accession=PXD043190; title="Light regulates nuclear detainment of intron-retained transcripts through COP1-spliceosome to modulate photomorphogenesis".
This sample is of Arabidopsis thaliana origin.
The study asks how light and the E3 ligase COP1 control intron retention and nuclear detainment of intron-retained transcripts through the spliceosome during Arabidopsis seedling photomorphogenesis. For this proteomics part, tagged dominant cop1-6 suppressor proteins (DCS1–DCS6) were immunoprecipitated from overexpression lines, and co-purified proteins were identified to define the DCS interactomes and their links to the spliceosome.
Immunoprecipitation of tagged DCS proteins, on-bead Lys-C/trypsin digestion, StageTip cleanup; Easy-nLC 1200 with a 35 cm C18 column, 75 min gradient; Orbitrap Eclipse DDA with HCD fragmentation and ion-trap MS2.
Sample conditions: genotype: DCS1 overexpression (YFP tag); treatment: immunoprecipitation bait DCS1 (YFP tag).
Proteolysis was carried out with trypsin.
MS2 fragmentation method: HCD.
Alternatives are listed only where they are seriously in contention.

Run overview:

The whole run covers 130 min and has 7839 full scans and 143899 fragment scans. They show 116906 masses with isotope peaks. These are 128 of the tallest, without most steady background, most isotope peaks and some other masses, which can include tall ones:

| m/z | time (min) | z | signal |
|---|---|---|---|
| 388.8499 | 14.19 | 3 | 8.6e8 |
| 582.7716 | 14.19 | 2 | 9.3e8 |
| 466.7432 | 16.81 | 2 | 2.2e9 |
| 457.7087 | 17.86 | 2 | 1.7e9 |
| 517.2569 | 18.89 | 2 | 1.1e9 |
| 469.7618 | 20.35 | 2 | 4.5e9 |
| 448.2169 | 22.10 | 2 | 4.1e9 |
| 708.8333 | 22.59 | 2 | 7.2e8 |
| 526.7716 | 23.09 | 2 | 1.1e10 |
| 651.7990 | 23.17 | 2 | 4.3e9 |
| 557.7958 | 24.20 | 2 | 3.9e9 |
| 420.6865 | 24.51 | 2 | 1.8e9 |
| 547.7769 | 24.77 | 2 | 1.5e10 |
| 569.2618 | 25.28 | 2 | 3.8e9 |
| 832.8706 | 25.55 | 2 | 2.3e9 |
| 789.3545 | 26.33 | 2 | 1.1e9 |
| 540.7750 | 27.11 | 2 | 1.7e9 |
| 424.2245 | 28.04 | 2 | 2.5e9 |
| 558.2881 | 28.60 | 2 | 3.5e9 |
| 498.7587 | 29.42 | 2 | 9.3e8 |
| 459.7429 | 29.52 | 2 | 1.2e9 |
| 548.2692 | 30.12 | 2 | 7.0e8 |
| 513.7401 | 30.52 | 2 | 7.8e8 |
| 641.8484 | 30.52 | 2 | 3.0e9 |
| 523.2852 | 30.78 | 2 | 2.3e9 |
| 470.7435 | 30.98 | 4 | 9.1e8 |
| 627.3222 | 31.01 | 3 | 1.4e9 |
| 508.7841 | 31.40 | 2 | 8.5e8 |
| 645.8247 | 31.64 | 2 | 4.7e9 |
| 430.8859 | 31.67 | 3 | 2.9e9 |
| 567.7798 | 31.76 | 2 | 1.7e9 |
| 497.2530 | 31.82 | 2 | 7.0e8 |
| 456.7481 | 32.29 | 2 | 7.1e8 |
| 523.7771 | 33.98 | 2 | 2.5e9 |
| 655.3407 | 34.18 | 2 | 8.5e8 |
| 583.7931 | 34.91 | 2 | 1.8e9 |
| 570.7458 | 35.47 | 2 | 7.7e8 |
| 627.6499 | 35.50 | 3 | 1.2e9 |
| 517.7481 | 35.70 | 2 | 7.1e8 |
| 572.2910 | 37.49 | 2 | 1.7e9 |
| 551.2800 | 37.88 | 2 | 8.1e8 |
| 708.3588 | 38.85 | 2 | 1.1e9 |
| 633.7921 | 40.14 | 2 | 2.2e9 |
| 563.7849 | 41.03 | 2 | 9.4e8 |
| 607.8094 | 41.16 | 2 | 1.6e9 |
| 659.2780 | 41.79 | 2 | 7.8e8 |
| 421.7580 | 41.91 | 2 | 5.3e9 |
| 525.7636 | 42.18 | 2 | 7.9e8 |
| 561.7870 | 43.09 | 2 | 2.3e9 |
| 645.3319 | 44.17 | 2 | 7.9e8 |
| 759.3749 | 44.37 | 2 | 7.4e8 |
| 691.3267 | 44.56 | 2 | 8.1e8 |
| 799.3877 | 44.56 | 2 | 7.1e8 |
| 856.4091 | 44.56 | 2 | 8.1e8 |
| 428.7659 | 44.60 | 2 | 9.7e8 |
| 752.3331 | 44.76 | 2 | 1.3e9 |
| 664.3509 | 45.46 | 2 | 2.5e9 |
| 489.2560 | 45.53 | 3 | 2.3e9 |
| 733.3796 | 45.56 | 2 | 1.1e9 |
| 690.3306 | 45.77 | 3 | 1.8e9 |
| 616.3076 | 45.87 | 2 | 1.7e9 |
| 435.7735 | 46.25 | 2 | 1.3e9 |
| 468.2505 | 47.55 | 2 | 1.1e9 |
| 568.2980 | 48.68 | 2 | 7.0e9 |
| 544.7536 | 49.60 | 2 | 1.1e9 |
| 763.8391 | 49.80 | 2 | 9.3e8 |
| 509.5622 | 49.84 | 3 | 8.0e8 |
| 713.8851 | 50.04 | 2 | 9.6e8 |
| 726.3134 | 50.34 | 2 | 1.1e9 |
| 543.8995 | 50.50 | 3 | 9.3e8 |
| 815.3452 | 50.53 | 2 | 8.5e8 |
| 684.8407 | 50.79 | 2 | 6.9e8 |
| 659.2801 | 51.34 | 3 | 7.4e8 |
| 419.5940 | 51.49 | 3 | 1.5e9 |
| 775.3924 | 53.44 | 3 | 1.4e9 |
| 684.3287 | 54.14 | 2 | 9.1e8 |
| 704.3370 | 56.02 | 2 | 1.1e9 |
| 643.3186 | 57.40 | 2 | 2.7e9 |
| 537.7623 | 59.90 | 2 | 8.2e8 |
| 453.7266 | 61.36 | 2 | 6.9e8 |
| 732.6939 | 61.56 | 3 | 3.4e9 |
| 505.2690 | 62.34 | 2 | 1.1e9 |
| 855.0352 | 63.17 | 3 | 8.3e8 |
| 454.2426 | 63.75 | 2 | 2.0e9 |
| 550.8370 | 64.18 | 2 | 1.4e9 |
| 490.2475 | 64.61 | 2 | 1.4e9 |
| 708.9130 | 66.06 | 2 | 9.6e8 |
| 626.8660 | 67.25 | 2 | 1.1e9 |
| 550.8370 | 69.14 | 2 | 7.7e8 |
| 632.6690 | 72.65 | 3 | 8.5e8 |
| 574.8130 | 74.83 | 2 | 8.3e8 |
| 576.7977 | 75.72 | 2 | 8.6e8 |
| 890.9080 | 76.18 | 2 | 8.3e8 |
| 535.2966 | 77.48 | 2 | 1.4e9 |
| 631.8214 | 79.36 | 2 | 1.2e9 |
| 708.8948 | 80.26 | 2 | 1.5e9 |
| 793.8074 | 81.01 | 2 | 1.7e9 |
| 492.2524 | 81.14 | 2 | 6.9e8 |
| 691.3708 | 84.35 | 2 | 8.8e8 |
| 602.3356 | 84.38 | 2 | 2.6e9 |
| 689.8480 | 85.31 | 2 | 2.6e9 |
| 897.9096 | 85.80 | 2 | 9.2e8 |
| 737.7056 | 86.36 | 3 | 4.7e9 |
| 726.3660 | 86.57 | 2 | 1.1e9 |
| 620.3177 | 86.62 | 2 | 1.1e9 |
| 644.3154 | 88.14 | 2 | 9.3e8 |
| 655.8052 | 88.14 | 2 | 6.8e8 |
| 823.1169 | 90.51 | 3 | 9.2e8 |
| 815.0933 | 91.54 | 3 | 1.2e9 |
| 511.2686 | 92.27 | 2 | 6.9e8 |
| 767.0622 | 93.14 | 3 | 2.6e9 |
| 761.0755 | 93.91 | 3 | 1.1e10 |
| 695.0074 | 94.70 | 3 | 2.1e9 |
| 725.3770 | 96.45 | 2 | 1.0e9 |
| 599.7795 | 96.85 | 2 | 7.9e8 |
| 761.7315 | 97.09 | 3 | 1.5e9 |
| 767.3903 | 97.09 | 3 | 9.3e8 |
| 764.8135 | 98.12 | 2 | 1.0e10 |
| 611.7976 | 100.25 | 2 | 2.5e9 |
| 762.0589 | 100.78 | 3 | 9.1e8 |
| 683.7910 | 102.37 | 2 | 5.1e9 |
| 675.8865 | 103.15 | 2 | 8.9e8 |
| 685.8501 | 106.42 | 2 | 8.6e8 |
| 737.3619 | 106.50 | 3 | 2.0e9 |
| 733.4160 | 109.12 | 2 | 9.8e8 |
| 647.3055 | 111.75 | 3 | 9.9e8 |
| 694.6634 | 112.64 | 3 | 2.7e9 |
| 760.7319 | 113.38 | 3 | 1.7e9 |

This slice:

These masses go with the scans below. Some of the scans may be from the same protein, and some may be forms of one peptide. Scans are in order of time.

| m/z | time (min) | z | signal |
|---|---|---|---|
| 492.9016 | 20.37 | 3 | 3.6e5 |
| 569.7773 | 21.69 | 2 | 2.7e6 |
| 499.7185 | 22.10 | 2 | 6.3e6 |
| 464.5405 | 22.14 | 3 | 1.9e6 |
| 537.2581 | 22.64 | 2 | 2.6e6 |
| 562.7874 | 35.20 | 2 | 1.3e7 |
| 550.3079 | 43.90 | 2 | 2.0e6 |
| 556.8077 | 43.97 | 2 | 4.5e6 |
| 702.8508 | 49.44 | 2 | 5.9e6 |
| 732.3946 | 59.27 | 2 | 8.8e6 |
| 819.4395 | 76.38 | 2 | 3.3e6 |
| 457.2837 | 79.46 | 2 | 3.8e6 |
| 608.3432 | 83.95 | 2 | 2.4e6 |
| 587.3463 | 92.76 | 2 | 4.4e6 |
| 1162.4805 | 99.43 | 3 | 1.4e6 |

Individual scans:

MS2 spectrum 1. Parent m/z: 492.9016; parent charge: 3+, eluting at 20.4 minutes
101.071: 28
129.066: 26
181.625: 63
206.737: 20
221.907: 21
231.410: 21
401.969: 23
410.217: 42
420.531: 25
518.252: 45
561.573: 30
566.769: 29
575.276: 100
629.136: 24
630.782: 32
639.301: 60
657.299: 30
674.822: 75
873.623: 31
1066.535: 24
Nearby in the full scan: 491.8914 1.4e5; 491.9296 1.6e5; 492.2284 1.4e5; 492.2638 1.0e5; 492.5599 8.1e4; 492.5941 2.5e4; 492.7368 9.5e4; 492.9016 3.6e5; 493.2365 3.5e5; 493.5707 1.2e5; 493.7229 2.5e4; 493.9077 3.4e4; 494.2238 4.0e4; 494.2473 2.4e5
Suggested sequence: GAAQNTDRWTSNR
Match confidence: highly likely
Source protein: Eukaryotic translation initiation factor 3 subunit A (TIF3A1, Q9LD55)
Fragment assignments:
101.071: 28 <a2>
129.066: 26 <b2>
181.625: 63 <unassigned>
206.737: 20 <unassigned>
221.907: 21 <unassigned>
231.410: 21 <unassigned>
401.969: 23 <unassigned>
410.217: 42 <y6++>
420.531: 25 <unassigned>
518.252: 45 <y8++>
561.573: 30 <unassigned>
566.769: 29 <y9-NH3++>
575.276: 100 <y9++>
629.136: 24 <unassigned>
630.782: 32 <y10-NH3++>
639.301: 60 <y10++>
657.299: 30 <unassigned>
674.822: 75 <y11++>
873.623: 31 <unassigned>
1066.535: 24 <unassigned>

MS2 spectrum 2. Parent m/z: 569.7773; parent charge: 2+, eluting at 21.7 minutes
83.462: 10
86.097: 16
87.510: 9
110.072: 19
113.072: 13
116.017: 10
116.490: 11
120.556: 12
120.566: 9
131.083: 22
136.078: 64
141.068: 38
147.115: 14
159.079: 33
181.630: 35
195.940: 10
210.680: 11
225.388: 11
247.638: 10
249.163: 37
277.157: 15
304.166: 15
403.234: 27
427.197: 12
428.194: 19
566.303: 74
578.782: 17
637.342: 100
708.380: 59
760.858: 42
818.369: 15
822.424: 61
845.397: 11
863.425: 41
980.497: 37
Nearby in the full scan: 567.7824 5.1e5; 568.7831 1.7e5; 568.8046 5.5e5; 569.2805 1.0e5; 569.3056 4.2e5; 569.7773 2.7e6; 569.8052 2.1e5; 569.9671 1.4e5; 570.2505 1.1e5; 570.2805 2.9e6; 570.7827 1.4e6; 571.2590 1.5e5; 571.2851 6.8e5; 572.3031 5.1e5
Suggested sequence: GTGTNAAYVER
Match confidence: almost certain
Source protein: Hexokinase-1 (HXK1, Q42525) (or a close relative)
Fragment assignments:
83.462: 10 <unassigned>
86.097: 16 <unassigned>
87.510: 9 <unassigned>
110.072: 19 <unassigned>
113.072: 13 <unassigned>
116.017: 10 <unassigned>
116.490: 11 <unassigned>
120.556: 12 <unassigned>
120.566: 9 <unassigned>
131.083: 22 <a2>
136.078: 64 <imm. Y>
141.068: 38 <b2-H2O>
147.115: 14 <unassigned>
159.079: 33 <b2>
181.630: 35 <unassigned>
195.940: 10 <unassigned>
210.680: 11 <unassigned>
225.388: 11 <unassigned>
247.638: 10 <unassigned>
249.163: 37 <unassigned>
277.157: 15 <unassigned>
304.166: 15 <y2>
403.234: 27 <y3>
427.197: 12 <unassigned>
428.194: 19 <unassigned>
566.303: 74 <y4>
578.782: 17 <unassigned>
637.342: 100 <y5>
708.380: 59 <y6>
760.858: 42 <unassigned>
818.369: 15 <unassigned>
822.424: 61 <y7>
845.397: 11 <unassigned>
863.425: 41 <unassigned>
980.497: 37 <y9>

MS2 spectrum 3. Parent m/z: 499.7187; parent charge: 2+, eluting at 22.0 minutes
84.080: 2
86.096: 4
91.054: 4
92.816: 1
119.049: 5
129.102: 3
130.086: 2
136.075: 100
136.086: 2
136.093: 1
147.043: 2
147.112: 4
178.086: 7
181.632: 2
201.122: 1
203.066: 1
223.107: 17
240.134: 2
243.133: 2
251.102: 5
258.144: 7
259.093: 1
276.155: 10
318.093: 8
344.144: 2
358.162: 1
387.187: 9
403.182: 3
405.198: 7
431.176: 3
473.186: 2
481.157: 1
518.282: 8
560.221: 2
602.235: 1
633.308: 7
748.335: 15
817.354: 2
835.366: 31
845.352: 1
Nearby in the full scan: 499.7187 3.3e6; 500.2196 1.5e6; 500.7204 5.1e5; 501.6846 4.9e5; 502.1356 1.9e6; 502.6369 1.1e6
Suggested sequence: YSDDIEEK
Match confidence: almost certain
Source protein: Uncharacterized protein (At2g36885, A0A178VR20)
Fragment assignments:
84.080: 2 <imm. K-NH3>
86.096: 4 <imm. L/I>
91.054: 4 <unassigned>
92.816: 1 <unassigned>
119.049: 5 <unassigned>
129.102: 3 <y1-H2O>
130.086: 2 <y1-NH3>
136.075: 100 <imm. Y>
136.086: 2 <unassigned>
136.093: 1 <unassigned>
147.043: 2 <unassigned>
147.112: 4 <y1>
178.086: 7 <unassigned>
181.632: 2 <unassigned>
201.122: 1 <unassigned>
203.066: 1 <internal SD>
223.107: 17 <a2>
240.134: 2 <unassigned>
243.133: 2 <internal IE>
251.102: 5 <b2>
258.144: 7 <y2-H2O>
259.093: 1 <internal EE>
276.155: 10 <y2>
318.093: 8 <internal SDD>
344.144: 2 <internal DDI>
358.162: 1 <internal DIE>
387.187: 9 <y3-H2O>
403.182: 3 <unassigned>
405.198: 7 <y3>
431.176: 3 <internal SDDI>
473.186: 2 <internal DDIE>
481.157: 1 <b4>
518.282: 8 <y4>
560.221: 2 <unassigned>
602.235: 1 <unassigned>
633.308: 7 <y5>
748.335: 15 <y6>
817.354: 2 <y7-H2O>
835.366: 31 <y7>
845.352: 1 <unassigned>

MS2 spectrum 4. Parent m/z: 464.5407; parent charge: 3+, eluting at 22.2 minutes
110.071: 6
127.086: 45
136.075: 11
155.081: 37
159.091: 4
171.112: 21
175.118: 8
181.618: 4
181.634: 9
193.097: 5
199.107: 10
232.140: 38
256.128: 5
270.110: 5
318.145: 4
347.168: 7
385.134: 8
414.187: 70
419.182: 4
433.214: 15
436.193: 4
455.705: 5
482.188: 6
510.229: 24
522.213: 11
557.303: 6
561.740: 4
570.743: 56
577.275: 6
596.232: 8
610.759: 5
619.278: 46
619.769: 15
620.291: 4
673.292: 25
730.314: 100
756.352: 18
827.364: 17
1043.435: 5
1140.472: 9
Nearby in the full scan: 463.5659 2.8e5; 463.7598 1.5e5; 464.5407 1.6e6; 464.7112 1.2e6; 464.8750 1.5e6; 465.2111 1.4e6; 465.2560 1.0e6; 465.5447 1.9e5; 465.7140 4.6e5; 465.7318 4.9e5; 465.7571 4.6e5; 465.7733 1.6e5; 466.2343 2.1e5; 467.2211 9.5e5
Suggested sequence: GPPPGDDHWGSNR
Match confidence: almost certain
Source protein: Eukaryotic translation initiation factor 3 subunit A (TIF3A1, Q9LD55)
Fragment assignments:
110.071: 6 <imm. H>
127.086: 45 <a2>
136.075: 11 <unassigned>
155.081: 37 <b2>
159.091: 4 <imm. W>
171.112: 21 <unassigned>
175.118: 8 <y1>
181.618: 4 <unassigned>
181.634: 9 <unassigned>
193.097: 5 <unassigned>
199.107: 10 <unassigned>
232.140: 38 <unassigned>
256.128: 5 <unassigned>
270.110: 5 <internal PGD>
318.145: 4 <unassigned>
347.168: 7 <unassigned>
385.134: 8 <internal PGDD>
414.187: 70 <unassigned>
419.182: 4 <unassigned>
433.214: 15 <y4>
436.193: 4 <y7++>
455.705: 5 <unassigned>
482.188: 6 <internal PPGDD>
510.229: 24 <unassigned>
522.213: 11 <y9++>
557.303: 6 <unassigned>
561.740: 4 <y10-H2O++>
570.743: 56 <y10++>
577.275: 6 <unassigned>
596.232: 8 <unassigned>
610.759: 5 <y11-NH3++>
619.278: 46 <y11++>
619.769: 15 <unassigned>
620.291: 4 <unassigned>
673.292: 25 <unassigned>
730.314: 100 <unassigned>
756.352: 18 <y6>
827.364: 17 <unassigned>
1043.435: 5 <y9>
1140.472: 9 <y10>

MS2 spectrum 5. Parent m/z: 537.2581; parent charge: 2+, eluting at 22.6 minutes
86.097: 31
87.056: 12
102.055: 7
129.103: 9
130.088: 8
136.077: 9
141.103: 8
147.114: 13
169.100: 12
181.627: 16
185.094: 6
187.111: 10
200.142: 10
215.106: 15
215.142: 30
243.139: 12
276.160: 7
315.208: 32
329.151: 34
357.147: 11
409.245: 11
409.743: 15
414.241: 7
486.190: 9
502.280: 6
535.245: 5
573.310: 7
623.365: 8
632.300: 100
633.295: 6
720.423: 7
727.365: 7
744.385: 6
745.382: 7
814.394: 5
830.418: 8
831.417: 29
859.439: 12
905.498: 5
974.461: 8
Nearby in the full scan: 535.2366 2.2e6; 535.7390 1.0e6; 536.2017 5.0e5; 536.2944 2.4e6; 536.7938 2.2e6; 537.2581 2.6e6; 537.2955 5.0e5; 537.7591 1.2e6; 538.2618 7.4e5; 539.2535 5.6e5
Suggested sequence: VDNLPSGDEK
Match confidence: almost certain
Source protein: Hexokinase-1 (HXK1, Q42525)
Fragment assignments:
86.097: 31 <imm. L/I>
87.056: 12 <imm. N>
102.055: 7 <imm. E>
129.103: 9 <y1-H2O>
130.088: 8 <y1-NH3>
136.077: 9 <unassigned>
141.103: 8 <unassigned>
147.114: 13 <y1>
169.100: 12 <unassigned>
181.627: 16 <unassigned>
185.094: 6 <internal PS>
187.111: 10 <a2>
200.142: 10 <unassigned>
215.106: 15 <b2>
215.142: 30 <unassigned>
243.139: 12 <unassigned>
276.160: 7 <y2>
315.208: 32 <unassigned>
329.151: 34 <b3>
357.147: 11 <internal PSGD>
409.245: 11 <unassigned>
409.743: 15 <unassigned>
414.241: 7 <unassigned>
486.190: 9 <internal PSGDE>
502.280: 6 <unassigned>
535.245: 5 <y5>
573.310: 7 <unassigned>
623.365: 8 <unassigned>
632.300: 100 <y6>
633.295: 6 <unassigned>
720.423: 7 <unassigned>
727.365: 7 <y7-H2O>
744.385: 6 <unassigned>
745.382: 7 <y7>
814.394: 5 <unassigned>
830.418: 8 <unassigned>
831.417: 29 <unassigned>
859.439: 12 <y8>
905.498: 5 <unassigned>
974.461: 8 <y9>

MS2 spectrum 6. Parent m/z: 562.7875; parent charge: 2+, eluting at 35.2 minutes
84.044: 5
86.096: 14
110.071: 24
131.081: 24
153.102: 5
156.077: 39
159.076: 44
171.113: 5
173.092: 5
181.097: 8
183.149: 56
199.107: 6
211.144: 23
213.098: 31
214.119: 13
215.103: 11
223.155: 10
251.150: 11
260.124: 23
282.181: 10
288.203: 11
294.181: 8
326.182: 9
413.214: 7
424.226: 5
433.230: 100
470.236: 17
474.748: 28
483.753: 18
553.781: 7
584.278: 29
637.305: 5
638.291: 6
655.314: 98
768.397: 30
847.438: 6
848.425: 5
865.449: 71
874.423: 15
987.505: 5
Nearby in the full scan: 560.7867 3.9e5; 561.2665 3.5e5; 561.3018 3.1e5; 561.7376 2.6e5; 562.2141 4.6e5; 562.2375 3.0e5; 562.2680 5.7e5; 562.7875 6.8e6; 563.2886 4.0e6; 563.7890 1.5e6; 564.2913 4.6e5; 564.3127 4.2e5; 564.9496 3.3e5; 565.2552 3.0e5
Suggested sequence: HLLEGGDDLR
Match confidence: highly likely
Source protein: Uncharacterized protein AT4g14740 (dl3410c, O23330)
Fragment assignments:
84.044: 5 <imm. E-H2O>
86.096: 14 <imm. L/I>
110.071: 24 <imm. H>
131.081: 24 <unassigned>
153.102: 5 <unassigned>
156.077: 39 <unassigned>
159.076: 44 <unassigned>
171.113: 5 <unassigned>
173.092: 5 <unassigned>
181.097: 8 <unassigned>
183.149: 56 <unassigned>
199.107: 6 <unassigned>
211.144: 23 <unassigned>
213.098: 31 <unassigned>
214.119: 13 <unassigned>
215.103: 11 <unassigned>
223.155: 10 <a2>
251.150: 11 <b2>
260.124: 23 <unassigned>
282.181: 10 <unassigned>
288.203: 11 <y2>
294.181: 8 <unassigned>
326.182: 9 <unassigned>
413.214: 7 <unassigned>
424.226: 5 <unassigned>
433.230: 100 <unassigned>
470.236: 17 <unassigned>
474.748: 28 <unassigned>
483.753: 18 <unassigned>
553.781: 7 <p-H2O++>
584.278: 29 <unassigned>
637.305: 5 <unassigned>
638.291: 6 <unassigned>
655.314: 98 <unassigned>
768.397: 30 <unassigned>
847.438: 6 <unassigned>
848.425: 5 <unassigned>
865.449: 71 <unassigned>
874.423: 15 <y8>
987.505: 5 <y9>

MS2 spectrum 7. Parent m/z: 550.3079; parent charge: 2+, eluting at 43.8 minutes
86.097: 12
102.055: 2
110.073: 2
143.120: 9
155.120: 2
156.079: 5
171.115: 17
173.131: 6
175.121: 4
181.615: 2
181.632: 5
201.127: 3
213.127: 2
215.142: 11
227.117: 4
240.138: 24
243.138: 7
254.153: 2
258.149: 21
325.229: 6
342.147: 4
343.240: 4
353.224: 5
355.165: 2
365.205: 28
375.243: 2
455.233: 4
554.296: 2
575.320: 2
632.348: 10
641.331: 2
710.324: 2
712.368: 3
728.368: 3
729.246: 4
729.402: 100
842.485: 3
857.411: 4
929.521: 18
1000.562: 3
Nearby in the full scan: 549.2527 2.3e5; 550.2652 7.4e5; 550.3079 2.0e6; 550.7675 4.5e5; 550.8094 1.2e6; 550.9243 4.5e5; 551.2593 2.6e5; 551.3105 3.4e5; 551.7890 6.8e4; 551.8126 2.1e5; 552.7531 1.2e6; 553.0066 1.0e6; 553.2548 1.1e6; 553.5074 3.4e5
Suggested sequence: VASLPGAETVR
Match confidence: almost certain
Source protein: Uncharacterized protein (At2g36885, A0A178VR20)
Fragment assignments:
86.097: 12 <imm. L/I>
102.055: 2 <imm. E>
110.073: 2 <unassigned>
143.120: 9 <a2>
155.120: 2 <unassigned>
156.079: 5 <unassigned>
171.115: 17 <b2>
173.131: 6 <internal SL-CO>
175.121: 4 <y1>
181.615: 2 <unassigned>
181.632: 5 <unassigned>
201.127: 3 <internal SL>
213.127: 2 <unassigned>
215.142: 11 <unassigned>
227.117: 4 <unassigned>
240.138: 24 <b3-H2O>
243.138: 7 <unassigned>
254.153: 2 <unassigned>
258.149: 21 <b3>
325.229: 6 <unassigned>
342.147: 4 <unassigned>
343.240: 4 <unassigned>
353.224: 5 <b4-H2O>
355.165: 2 <internal PGAE>
365.205: 28 <y7++>
375.243: 2 <y3>
455.233: 4 <unassigned>
554.296: 2 <unassigned>
575.320: 2 <y5>
632.348: 10 <y6>
641.331: 2 <unassigned>
710.324: 2 <unassigned>
712.368: 3 <y7-NH3>
728.368: 3 <unassigned>
729.246: 4 <unassigned>
729.402: 100 <y7>
842.485: 3 <y8>
857.411: 4 <unassigned>
929.521: 18 <y9>
1000.562: 3 <y10>

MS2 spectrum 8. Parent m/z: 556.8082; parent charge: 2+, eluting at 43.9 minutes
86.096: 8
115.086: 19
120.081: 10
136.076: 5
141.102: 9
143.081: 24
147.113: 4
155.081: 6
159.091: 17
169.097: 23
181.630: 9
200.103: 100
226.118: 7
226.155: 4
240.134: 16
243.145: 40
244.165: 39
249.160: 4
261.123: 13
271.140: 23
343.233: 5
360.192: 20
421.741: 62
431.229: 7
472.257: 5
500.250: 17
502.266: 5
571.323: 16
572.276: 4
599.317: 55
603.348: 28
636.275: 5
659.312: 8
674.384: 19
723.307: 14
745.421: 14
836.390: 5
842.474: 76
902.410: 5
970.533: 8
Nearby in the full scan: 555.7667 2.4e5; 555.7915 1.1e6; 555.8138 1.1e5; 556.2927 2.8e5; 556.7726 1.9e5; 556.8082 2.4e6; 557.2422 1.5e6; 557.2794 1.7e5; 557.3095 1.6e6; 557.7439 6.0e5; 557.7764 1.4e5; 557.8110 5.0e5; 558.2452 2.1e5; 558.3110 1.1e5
Suggested sequence: AAGAPAAPYVPK
Match confidence: almost certain
Source protein: Eukaryotic translation initiation factor 3 subunit A (TIF3A1, Q9LD55)
Fragment assignments:
86.096: 8 <unassigned>
115.086: 19 <a2>
120.081: 10 <unassigned>
136.076: 5 <imm. Y>
141.102: 9 <internal AP-CO>
143.081: 24 <b2>
147.113: 4 <y1>
155.081: 6 <unassigned>
159.091: 17 <unassigned>
169.097: 23 <internal AP>
181.630: 9 <unassigned>
200.103: 100 <b3>
226.118: 7 <internal GAP>
226.155: 4 <y2-H2O>
240.134: 16 <internal APA>
243.145: 40 <a4>
244.165: 39 <y2>
249.160: 4 <unassigned>
261.123: 13 <internal PY>
271.140: 23 <b4>
343.233: 5 <y3>
360.192: 20 <internal PYV>
421.741: 62 <y8++>
431.229: 7 <internal APYV>
472.257: 5 <unassigned>
500.250: 17 <internal PAAPY>
502.266: 5 <unassigned>
571.323: 16 <unassigned>
572.276: 4 <unassigned>
599.317: 55 <internal PAAPYV>
603.348: 28 <y5>
636.275: 5 <unassigned>
659.312: 8 <unassigned>
674.384: 19 <y6>
723.307: 14 <unassigned>
745.421: 14 <y7>
836.390: 5 <unassigned>
842.474: 76 <y8>
902.410: 5 <unassigned>
970.533: 8 <y10>

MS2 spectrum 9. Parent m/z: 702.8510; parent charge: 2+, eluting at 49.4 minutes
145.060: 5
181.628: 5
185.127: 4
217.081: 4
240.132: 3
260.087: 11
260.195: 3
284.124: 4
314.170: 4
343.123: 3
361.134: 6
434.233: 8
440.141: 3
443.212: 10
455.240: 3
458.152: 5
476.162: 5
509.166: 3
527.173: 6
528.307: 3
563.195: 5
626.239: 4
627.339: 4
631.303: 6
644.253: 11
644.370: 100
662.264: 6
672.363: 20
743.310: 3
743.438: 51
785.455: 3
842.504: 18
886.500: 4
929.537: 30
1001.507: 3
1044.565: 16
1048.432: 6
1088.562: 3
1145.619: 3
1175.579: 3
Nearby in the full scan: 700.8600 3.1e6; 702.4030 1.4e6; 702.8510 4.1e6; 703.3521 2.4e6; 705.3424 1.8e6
Suggested sequence: SGDTDSVVPITGTR
Match confidence: almost certain
Source protein: Serine carboxypeptidase-like 26 (SCPL26, Q9ZQQ0)
Fragment assignments:
145.060: 5 <b2>
181.628: 5 <unassigned>
185.127: 4 <unassigned>
217.081: 4 <internal DT>
240.132: 3 <unassigned>
260.087: 11 <b3>
260.195: 3 <unassigned>
284.124: 4 <unassigned>
314.170: 4 <unassigned>
343.123: 3 <b4-H2O>
361.134: 6 <b4>
434.233: 8 <y4>
440.141: 3 <unassigned>
443.212: 10 <unassigned>
455.240: 3 <unassigned>
458.152: 5 <b5-H2O>
476.162: 5 <b5>
509.166: 3 <unassigned>
527.173: 6 <unassigned>
528.307: 3 <unassigned>
563.195: 5 <b6>
626.239: 4 <unassigned>
627.339: 4 <y6-NH3>
631.303: 6 <unassigned>
644.253: 11 <b7-H2O>
644.370: 100 <y6>
662.264: 6 <b7>
672.363: 20 <unassigned>
743.310: 3 <unassigned>
743.438: 51 <y7>
785.455: 3 <unassigned>
842.504: 18 <y8>
886.500: 4 <unassigned>
929.537: 30 <y9>
1001.507: 3 <unassigned>
1044.565: 16 <y10>
1048.432: 6 <unassigned>
1088.562: 3 <unassigned>
1145.619: 3 <y11>
1175.579: 3 <unassigned>

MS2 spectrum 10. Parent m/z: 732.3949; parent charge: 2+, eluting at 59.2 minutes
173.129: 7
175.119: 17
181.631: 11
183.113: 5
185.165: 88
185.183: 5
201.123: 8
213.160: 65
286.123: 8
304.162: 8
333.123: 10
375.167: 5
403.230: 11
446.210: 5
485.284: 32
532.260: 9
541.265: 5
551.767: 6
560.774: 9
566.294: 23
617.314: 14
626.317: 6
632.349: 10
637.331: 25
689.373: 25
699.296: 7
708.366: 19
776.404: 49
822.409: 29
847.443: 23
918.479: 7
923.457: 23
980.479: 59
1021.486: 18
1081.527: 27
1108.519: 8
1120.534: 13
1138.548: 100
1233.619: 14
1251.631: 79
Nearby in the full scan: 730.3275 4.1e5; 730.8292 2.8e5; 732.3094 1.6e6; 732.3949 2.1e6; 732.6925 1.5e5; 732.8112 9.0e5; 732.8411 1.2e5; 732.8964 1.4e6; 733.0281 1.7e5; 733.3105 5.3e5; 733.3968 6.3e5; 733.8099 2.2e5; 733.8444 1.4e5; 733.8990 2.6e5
Against scan 2, this peptide measures about 325.24 Da heavier. The peaks in common include that scan's y2, y3, y4, y5, y6, y7 and y9.
Suggested sequence: VILGTGTNAAYVER
Match confidence: almost certain
Source protein: Hexokinase-1 (HXK1, Q42525) (or a close relative)
Fragment assignments:
173.129: 7 <unassigned>
175.119: 17 <y1>
181.631: 11 <unassigned>
183.113: 5 <unassigned>
185.165: 88 <a2>
185.183: 5 <unassigned>
201.123: 8 <unassigned>
213.160: 65 <b2>
286.123: 8 <unassigned>
304.162: 8 <y2>
333.123: 10 <unassigned>
375.167: 5 <unassigned>
403.230: 11 <y3>
446.210: 5 <unassigned>
485.284: 32 <unassigned>
532.260: 9 <y10-H2O++>
541.265: 5 <y10++>
551.767: 6 <unassigned>
560.774: 9 <y11-H2O++>
566.294: 23 <y4>
617.314: 14 <y12-H2O++>
626.317: 6 <y12++>
632.349: 10 <unassigned>
637.331: 25 <y5>
689.373: 25 <unassigned>
699.296: 7 <unassigned>
708.366: 19 <y6>
776.404: 49 <unassigned>
822.409: 29 <y7>
847.443: 23 <unassigned>
918.479: 7 <unassigned>
923.457: 23 <y8>
980.479: 59 <y9>
1021.486: 18 <unassigned>
1081.527: 27 <y10>
1108.519: 8 <unassigned>
1120.534: 13 <y11-H2O>
1138.548: 100 <y11>
1233.619: 14 <y12-H2O>
1251.631: 79 <y12>

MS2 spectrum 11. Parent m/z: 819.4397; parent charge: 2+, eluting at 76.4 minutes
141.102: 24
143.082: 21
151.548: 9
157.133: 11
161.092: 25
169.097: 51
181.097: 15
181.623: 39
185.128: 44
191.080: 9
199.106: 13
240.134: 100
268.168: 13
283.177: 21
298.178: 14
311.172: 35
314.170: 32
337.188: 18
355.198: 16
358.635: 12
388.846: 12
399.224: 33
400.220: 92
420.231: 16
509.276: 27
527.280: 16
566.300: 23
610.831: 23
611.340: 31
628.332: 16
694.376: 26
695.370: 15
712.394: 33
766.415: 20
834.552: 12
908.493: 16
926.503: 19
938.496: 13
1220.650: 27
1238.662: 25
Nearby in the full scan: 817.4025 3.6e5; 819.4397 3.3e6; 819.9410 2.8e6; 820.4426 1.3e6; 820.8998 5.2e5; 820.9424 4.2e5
Suggested sequence: LAEPTVTPVGTTAPAAAA
Match confidence: highly likely
Source protein: Eukaryotic translation initiation factor 3 subunit A (TIF3A1, Q9LD55)
Fragment assignments:
141.102: 24 <unassigned>
143.082: 21 <y2-H2O>
151.548: 9 <unassigned>
157.133: 11 <a2>
161.092: 25 <y2>
169.097: 51 <unassigned>
181.097: 15 <unassigned>
181.623: 39 <unassigned>
185.128: 44 <b2>
191.080: 9 <unassigned>
199.106: 13 <unassigned>
240.134: 100 <internal APA>
268.168: 13 <unassigned>
283.177: 21 <unassigned>
298.178: 14 <internal PTV>
311.172: 35 <internal APAA>
314.170: 32 <b3>
337.188: 18 <unassigned>
355.198: 16 <internal TPVG>
358.635: 12 <unassigned>
388.846: 12 <unassigned>
399.224: 33 <internal PTVT>
400.220: 92 <y5>
420.231: 16 <unassigned>
509.276: 27 <unassigned>
527.280: 16 <internal PVGTTA>
566.300: 23 <unassigned>
610.831: 23 <unassigned>
611.340: 31 <b6>
628.332: 16 <unassigned>
694.376: 26 <b7-H2O>
695.370: 15 <unassigned>
712.394: 33 <b7>
766.415: 20 <unassigned>
834.552: 12 <unassigned>
908.493: 16 <b9>
926.503: 19 <y11>
938.496: 13 <unassigned>
1220.650: 27 <b13-H2O>
1238.662: 25 <b13>

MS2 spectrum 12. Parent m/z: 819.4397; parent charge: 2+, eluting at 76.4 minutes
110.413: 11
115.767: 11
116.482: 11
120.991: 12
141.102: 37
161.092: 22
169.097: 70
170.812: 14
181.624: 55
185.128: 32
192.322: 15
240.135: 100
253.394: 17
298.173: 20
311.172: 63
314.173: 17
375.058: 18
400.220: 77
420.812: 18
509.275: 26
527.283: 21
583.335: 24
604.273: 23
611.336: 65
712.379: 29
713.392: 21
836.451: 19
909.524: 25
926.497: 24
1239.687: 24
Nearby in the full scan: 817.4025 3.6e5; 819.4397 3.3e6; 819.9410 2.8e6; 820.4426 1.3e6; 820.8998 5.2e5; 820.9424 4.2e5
The same precursor as scan 11 and at about the same time. Recurring here: scan 11's b2, b3, b6, b7, y2, y5 and y11.
Suggested sequence: LAEPTVTPVGTTAPAAAA
Match confidence: highly likely
Source protein: Eukaryotic translation initiation factor 3 subunit A (TIF3A1, Q9LD55)
Fragment assignments:
110.413: 11 <unassigned>
115.767: 11 <unassigned>
116.482: 11 <unassigned>
120.991: 12 <unassigned>
141.102: 37 <unassigned>
161.092: 22 <y2>
169.097: 70 <unassigned>
170.812: 14 <unassigned>
181.624: 55 <unassigned>
185.128: 32 <b2>
192.322: 15 <unassigned>
240.135: 100 <internal APA>
253.394: 17 <unassigned>
298.173: 20 <unassigned>
311.172: 63 <internal APAA>
314.173: 17 <b3>
375.058: 18 <unassigned>
400.220: 77 <y5>
420.812: 18 <unassigned>
509.275: 26 <unassigned>
527.283: 21 <internal PVGTTA>
583.335: 24 <unassigned>
604.273: 23 <unassigned>
611.336: 65 <b6>
712.379: 29 <b7>
713.392: 21 <unassigned>
836.451: 19 <unassigned>
909.524: 25 <unassigned>
926.497: 24 <y11>
1239.687: 24 <unassigned>

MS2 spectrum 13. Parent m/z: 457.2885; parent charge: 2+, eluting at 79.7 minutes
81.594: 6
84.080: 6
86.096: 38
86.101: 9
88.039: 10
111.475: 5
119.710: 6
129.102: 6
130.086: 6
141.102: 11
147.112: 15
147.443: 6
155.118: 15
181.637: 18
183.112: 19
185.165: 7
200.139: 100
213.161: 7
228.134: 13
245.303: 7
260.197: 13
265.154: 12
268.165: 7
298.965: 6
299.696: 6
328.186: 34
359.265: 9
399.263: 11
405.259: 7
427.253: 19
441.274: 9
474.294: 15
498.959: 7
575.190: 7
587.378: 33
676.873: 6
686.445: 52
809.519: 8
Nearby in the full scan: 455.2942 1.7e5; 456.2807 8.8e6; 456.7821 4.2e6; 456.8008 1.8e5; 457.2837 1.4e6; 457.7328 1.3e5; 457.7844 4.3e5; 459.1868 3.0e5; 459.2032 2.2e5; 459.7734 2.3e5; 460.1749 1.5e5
Suggested sequence: NIVLDVIK
Match confidence: almost certain
Source protein: Uncharacterized protein AT4g14740 (dl3410c, O23330)
Fragment assignments:
81.594: 6 <unassigned>
84.080: 6 <imm. K-NH3>
86.096: 38 <imm. L/I>
86.101: 9 <unassigned>
88.039: 10 <imm. D>
111.475: 5 <unassigned>
119.710: 6 <unassigned>
129.102: 6 <y1-H2O>
130.086: 6 <y1-NH3>
141.102: 11 <unassigned>
147.112: 15 <y1>
147.443: 6 <unassigned>
155.118: 15 <unassigned>
181.637: 18 <unassigned>
183.112: 19 <unassigned>
185.165: 7 <internal IV-CO>
200.139: 100 <a2>
213.161: 7 <internal IV>
228.134: 13 <b2>
245.303: 7 <unassigned>
260.197: 13 <y2>
265.154: 12 <unassigned>
268.165: 7 <unassigned>
298.965: 6 <unassigned>
299.696: 6 <unassigned>
328.186: 34 <internal VLD>
359.265: 9 <y3>
399.263: 11 <unassigned>
405.259: 7 <unassigned>
427.253: 19 <internal VLDV>
441.274: 9 <internal IVLD>
474.294: 15 <y4>
498.959: 7 <unassigned>
575.190: 7 <unassigned>
587.378: 33 <y5>
676.873: 6 <unassigned>
686.445: 52 <y6>
809.519: 8 <unassigned>

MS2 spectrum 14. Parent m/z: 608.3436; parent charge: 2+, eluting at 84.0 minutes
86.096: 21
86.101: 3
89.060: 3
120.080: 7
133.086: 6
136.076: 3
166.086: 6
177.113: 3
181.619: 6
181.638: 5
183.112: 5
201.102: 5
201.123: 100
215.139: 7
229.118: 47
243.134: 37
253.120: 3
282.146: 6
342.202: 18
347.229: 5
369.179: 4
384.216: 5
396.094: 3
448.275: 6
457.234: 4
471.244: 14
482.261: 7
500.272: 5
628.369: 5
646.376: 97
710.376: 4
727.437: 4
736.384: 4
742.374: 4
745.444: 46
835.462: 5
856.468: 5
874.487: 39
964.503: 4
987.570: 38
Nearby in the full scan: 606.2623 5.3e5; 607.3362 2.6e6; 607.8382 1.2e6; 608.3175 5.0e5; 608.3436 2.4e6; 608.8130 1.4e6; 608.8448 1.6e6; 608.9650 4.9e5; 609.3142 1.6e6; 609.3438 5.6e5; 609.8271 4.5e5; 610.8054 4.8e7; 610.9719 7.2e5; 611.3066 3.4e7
Suggested sequence: DILEVPTTSLK
Match confidence: almost certain
Source protein: Hexokinase-1 (HXK1, Q42525)
Fragment assignments:
86.096: 21 <imm. L/I>
86.101: 3 <unassigned>
89.060: 3 <unassigned>
120.080: 7 <unassigned>
133.086: 6 <unassigned>
136.076: 3 <unassigned>
166.086: 6 <unassigned>
177.113: 3 <unassigned>
181.619: 6 <unassigned>
181.638: 5 <unassigned>
183.112: 5 <unassigned>
201.102: 5 <unassigned>
201.123: 100 <a2>
215.139: 7 <internal LE-CO>
229.118: 47 <b2>
243.134: 37 <internal LE>
253.120: 3 <unassigned>
282.146: 6 <unassigned>
342.202: 18 <b3>
347.229: 5 <y3>
369.179: 4 <unassigned>
384.216: 5 <unassigned>
396.094: 3 <unassigned>
448.275: 6 <y4>
457.234: 4 <unassigned>
471.244: 14 <b4>
482.261: 7 <unassigned>
500.272: 5 <internal PTTSL>
628.369: 5 <y6-H2O>
646.376: 97 <y6>
710.376: 4 <unassigned>
727.437: 4 <y7-H2O>
736.384: 4 <unassigned>
742.374: 4 <unassigned>
745.444: 46 <y7>
835.462: 5 <unassigned>
856.468: 5 <y8-H2O>
874.487: 39 <y8>
964.503: 4 <unassigned>
987.570: 38 <y9>

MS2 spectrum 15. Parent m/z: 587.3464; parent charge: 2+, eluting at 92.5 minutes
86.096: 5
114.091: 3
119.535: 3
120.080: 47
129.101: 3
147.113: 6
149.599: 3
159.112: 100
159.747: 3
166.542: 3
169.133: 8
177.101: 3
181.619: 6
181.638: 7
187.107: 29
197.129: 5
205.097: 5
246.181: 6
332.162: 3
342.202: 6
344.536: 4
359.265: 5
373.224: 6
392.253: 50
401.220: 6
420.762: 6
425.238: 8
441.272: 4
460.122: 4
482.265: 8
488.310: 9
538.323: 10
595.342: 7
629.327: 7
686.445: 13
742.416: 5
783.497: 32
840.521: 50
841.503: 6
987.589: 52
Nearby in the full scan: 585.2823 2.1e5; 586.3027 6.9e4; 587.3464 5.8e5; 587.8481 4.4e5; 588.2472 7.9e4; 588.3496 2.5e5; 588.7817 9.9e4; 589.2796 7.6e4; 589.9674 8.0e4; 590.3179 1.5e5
Suggested sequence: SVFGPVVEIVK
Match confidence: almost certain
Source protein: Uncharacterized protein (At2g36885, A0A178VR20)
Fragment assignments:
86.096: 5 <imm. L/I>
114.091: 3 <unassigned>
119.535: 3 <unassigned>
120.080: 47 <imm. F>
129.101: 3 <y1-H2O>
147.113: 6 <y1>
149.599: 3 <unassigned>
159.112: 100 <a2>
159.747: 3 <unassigned>
166.542: 3 <unassigned>
169.133: 8 <internal PV-CO>
177.101: 3 <internal FG-CO>
181.619: 6 <unassigned>
181.638: 7 <unassigned>
187.107: 29 <b2>
197.129: 5 <internal PV>
205.097: 5 <internal FG>
246.181: 6 <y2>
332.162: 3 <unassigned>
342.202: 6 <internal VEI>
344.536: 4 <unassigned>
359.265: 5 <y3>
373.224: 6 <unassigned>
392.253: 50 <y7++>
401.220: 6 <internal VFGP>
420.762: 6 <y8++>
425.238: 8 <internal PVVE>
441.272: 4 <internal VVEI>
460.122: 4 <unassigned>
482.265: 8 <unassigned>
488.310: 9 <y4>
538.323: 10 <internal PVVEI>
595.342: 7 <unassigned>
629.327: 7 <unassigned>
686.445: 13 <y6>
742.416: 5 <unassigned>
783.497: 32 <y7>
840.521: 50 <y8>
841.503: 6 <unassigned>
987.589: 52 <y9>

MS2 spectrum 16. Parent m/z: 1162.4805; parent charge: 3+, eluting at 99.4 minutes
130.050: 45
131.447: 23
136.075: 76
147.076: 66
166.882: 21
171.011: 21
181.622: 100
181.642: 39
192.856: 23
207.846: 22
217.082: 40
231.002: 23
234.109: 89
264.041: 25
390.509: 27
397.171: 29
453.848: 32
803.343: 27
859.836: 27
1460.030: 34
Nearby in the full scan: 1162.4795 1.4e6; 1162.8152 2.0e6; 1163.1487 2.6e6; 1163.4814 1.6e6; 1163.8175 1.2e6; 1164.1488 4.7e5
Suggested sequence: no peptide assigned

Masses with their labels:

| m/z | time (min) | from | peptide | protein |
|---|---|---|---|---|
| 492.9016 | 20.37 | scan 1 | GAAQNTDRWTSNR | TIF3A1 |
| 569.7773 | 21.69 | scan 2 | GTGTNAAYVER | HXK1 (or a close relative) |
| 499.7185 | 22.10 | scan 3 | YSDDIEEK | Uncharacterized protein (A0A178VR20) |
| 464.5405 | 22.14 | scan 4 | GPPPGDDHWGSNR | TIF3A1 |
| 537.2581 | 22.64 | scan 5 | VDNLPSGDEK | HXK1 |
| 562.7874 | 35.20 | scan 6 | HLLEGGDDLR | Uncharacterized protein AT4g14740 (O23330) |
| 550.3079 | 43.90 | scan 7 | VASLPGAETVR | Uncharacterized protein (A0A178VR20) |
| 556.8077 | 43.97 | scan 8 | AAGAPAAPYVPK | TIF3A1 |
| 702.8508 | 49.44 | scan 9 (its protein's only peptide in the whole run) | SGDTDSVVPITGTR | SCPL26 (rests on one peptide) |
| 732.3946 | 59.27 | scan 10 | VILGTGTNAAYVER | HXK1 (or a close relative) |
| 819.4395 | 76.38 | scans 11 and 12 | LAEPTVTPVGTTAPAAAA | TIF3A1 |
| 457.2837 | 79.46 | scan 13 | NIVLDVIK | Uncharacterized protein AT4g14740 (O23330) |
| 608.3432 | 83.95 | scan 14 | DILEVPTTSLK | HXK1 |
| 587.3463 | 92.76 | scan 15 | SVFGPVVEIVK | Uncharacterized protein (A0A178VR20) |
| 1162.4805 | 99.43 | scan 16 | unknown | - |

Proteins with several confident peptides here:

- Scans 1, 4, 8, 11 and 12: 4 peptides of Eukaryotic translation initiation factor 3 subunit A (TIF3A1, Q9LD55). These scans cover residues 869-886, 888-899 and 925-950 of its 987 residues.
- Scans 2, 5, 10 and 14: 4 peptides of Hexokinase-1 (HXK1, Q42525). These scans cover residues 85-94, 249-262 and 380-390 of its 496 residues. 2 of the peptides could also come from a close relative.
- Scans 3, 7 and 15: 3 peptides of Uncharacterized protein (At2g36885, A0A178VR20). These scans cover residues 94-115 and 152-159 of its 256 residues.
- Scans 6 and 13: 2 peptides of Uncharacterized protein AT4g14740 (dl3410c, O23330). These scans cover residues 427-434 and 443-452 of its 495 residues.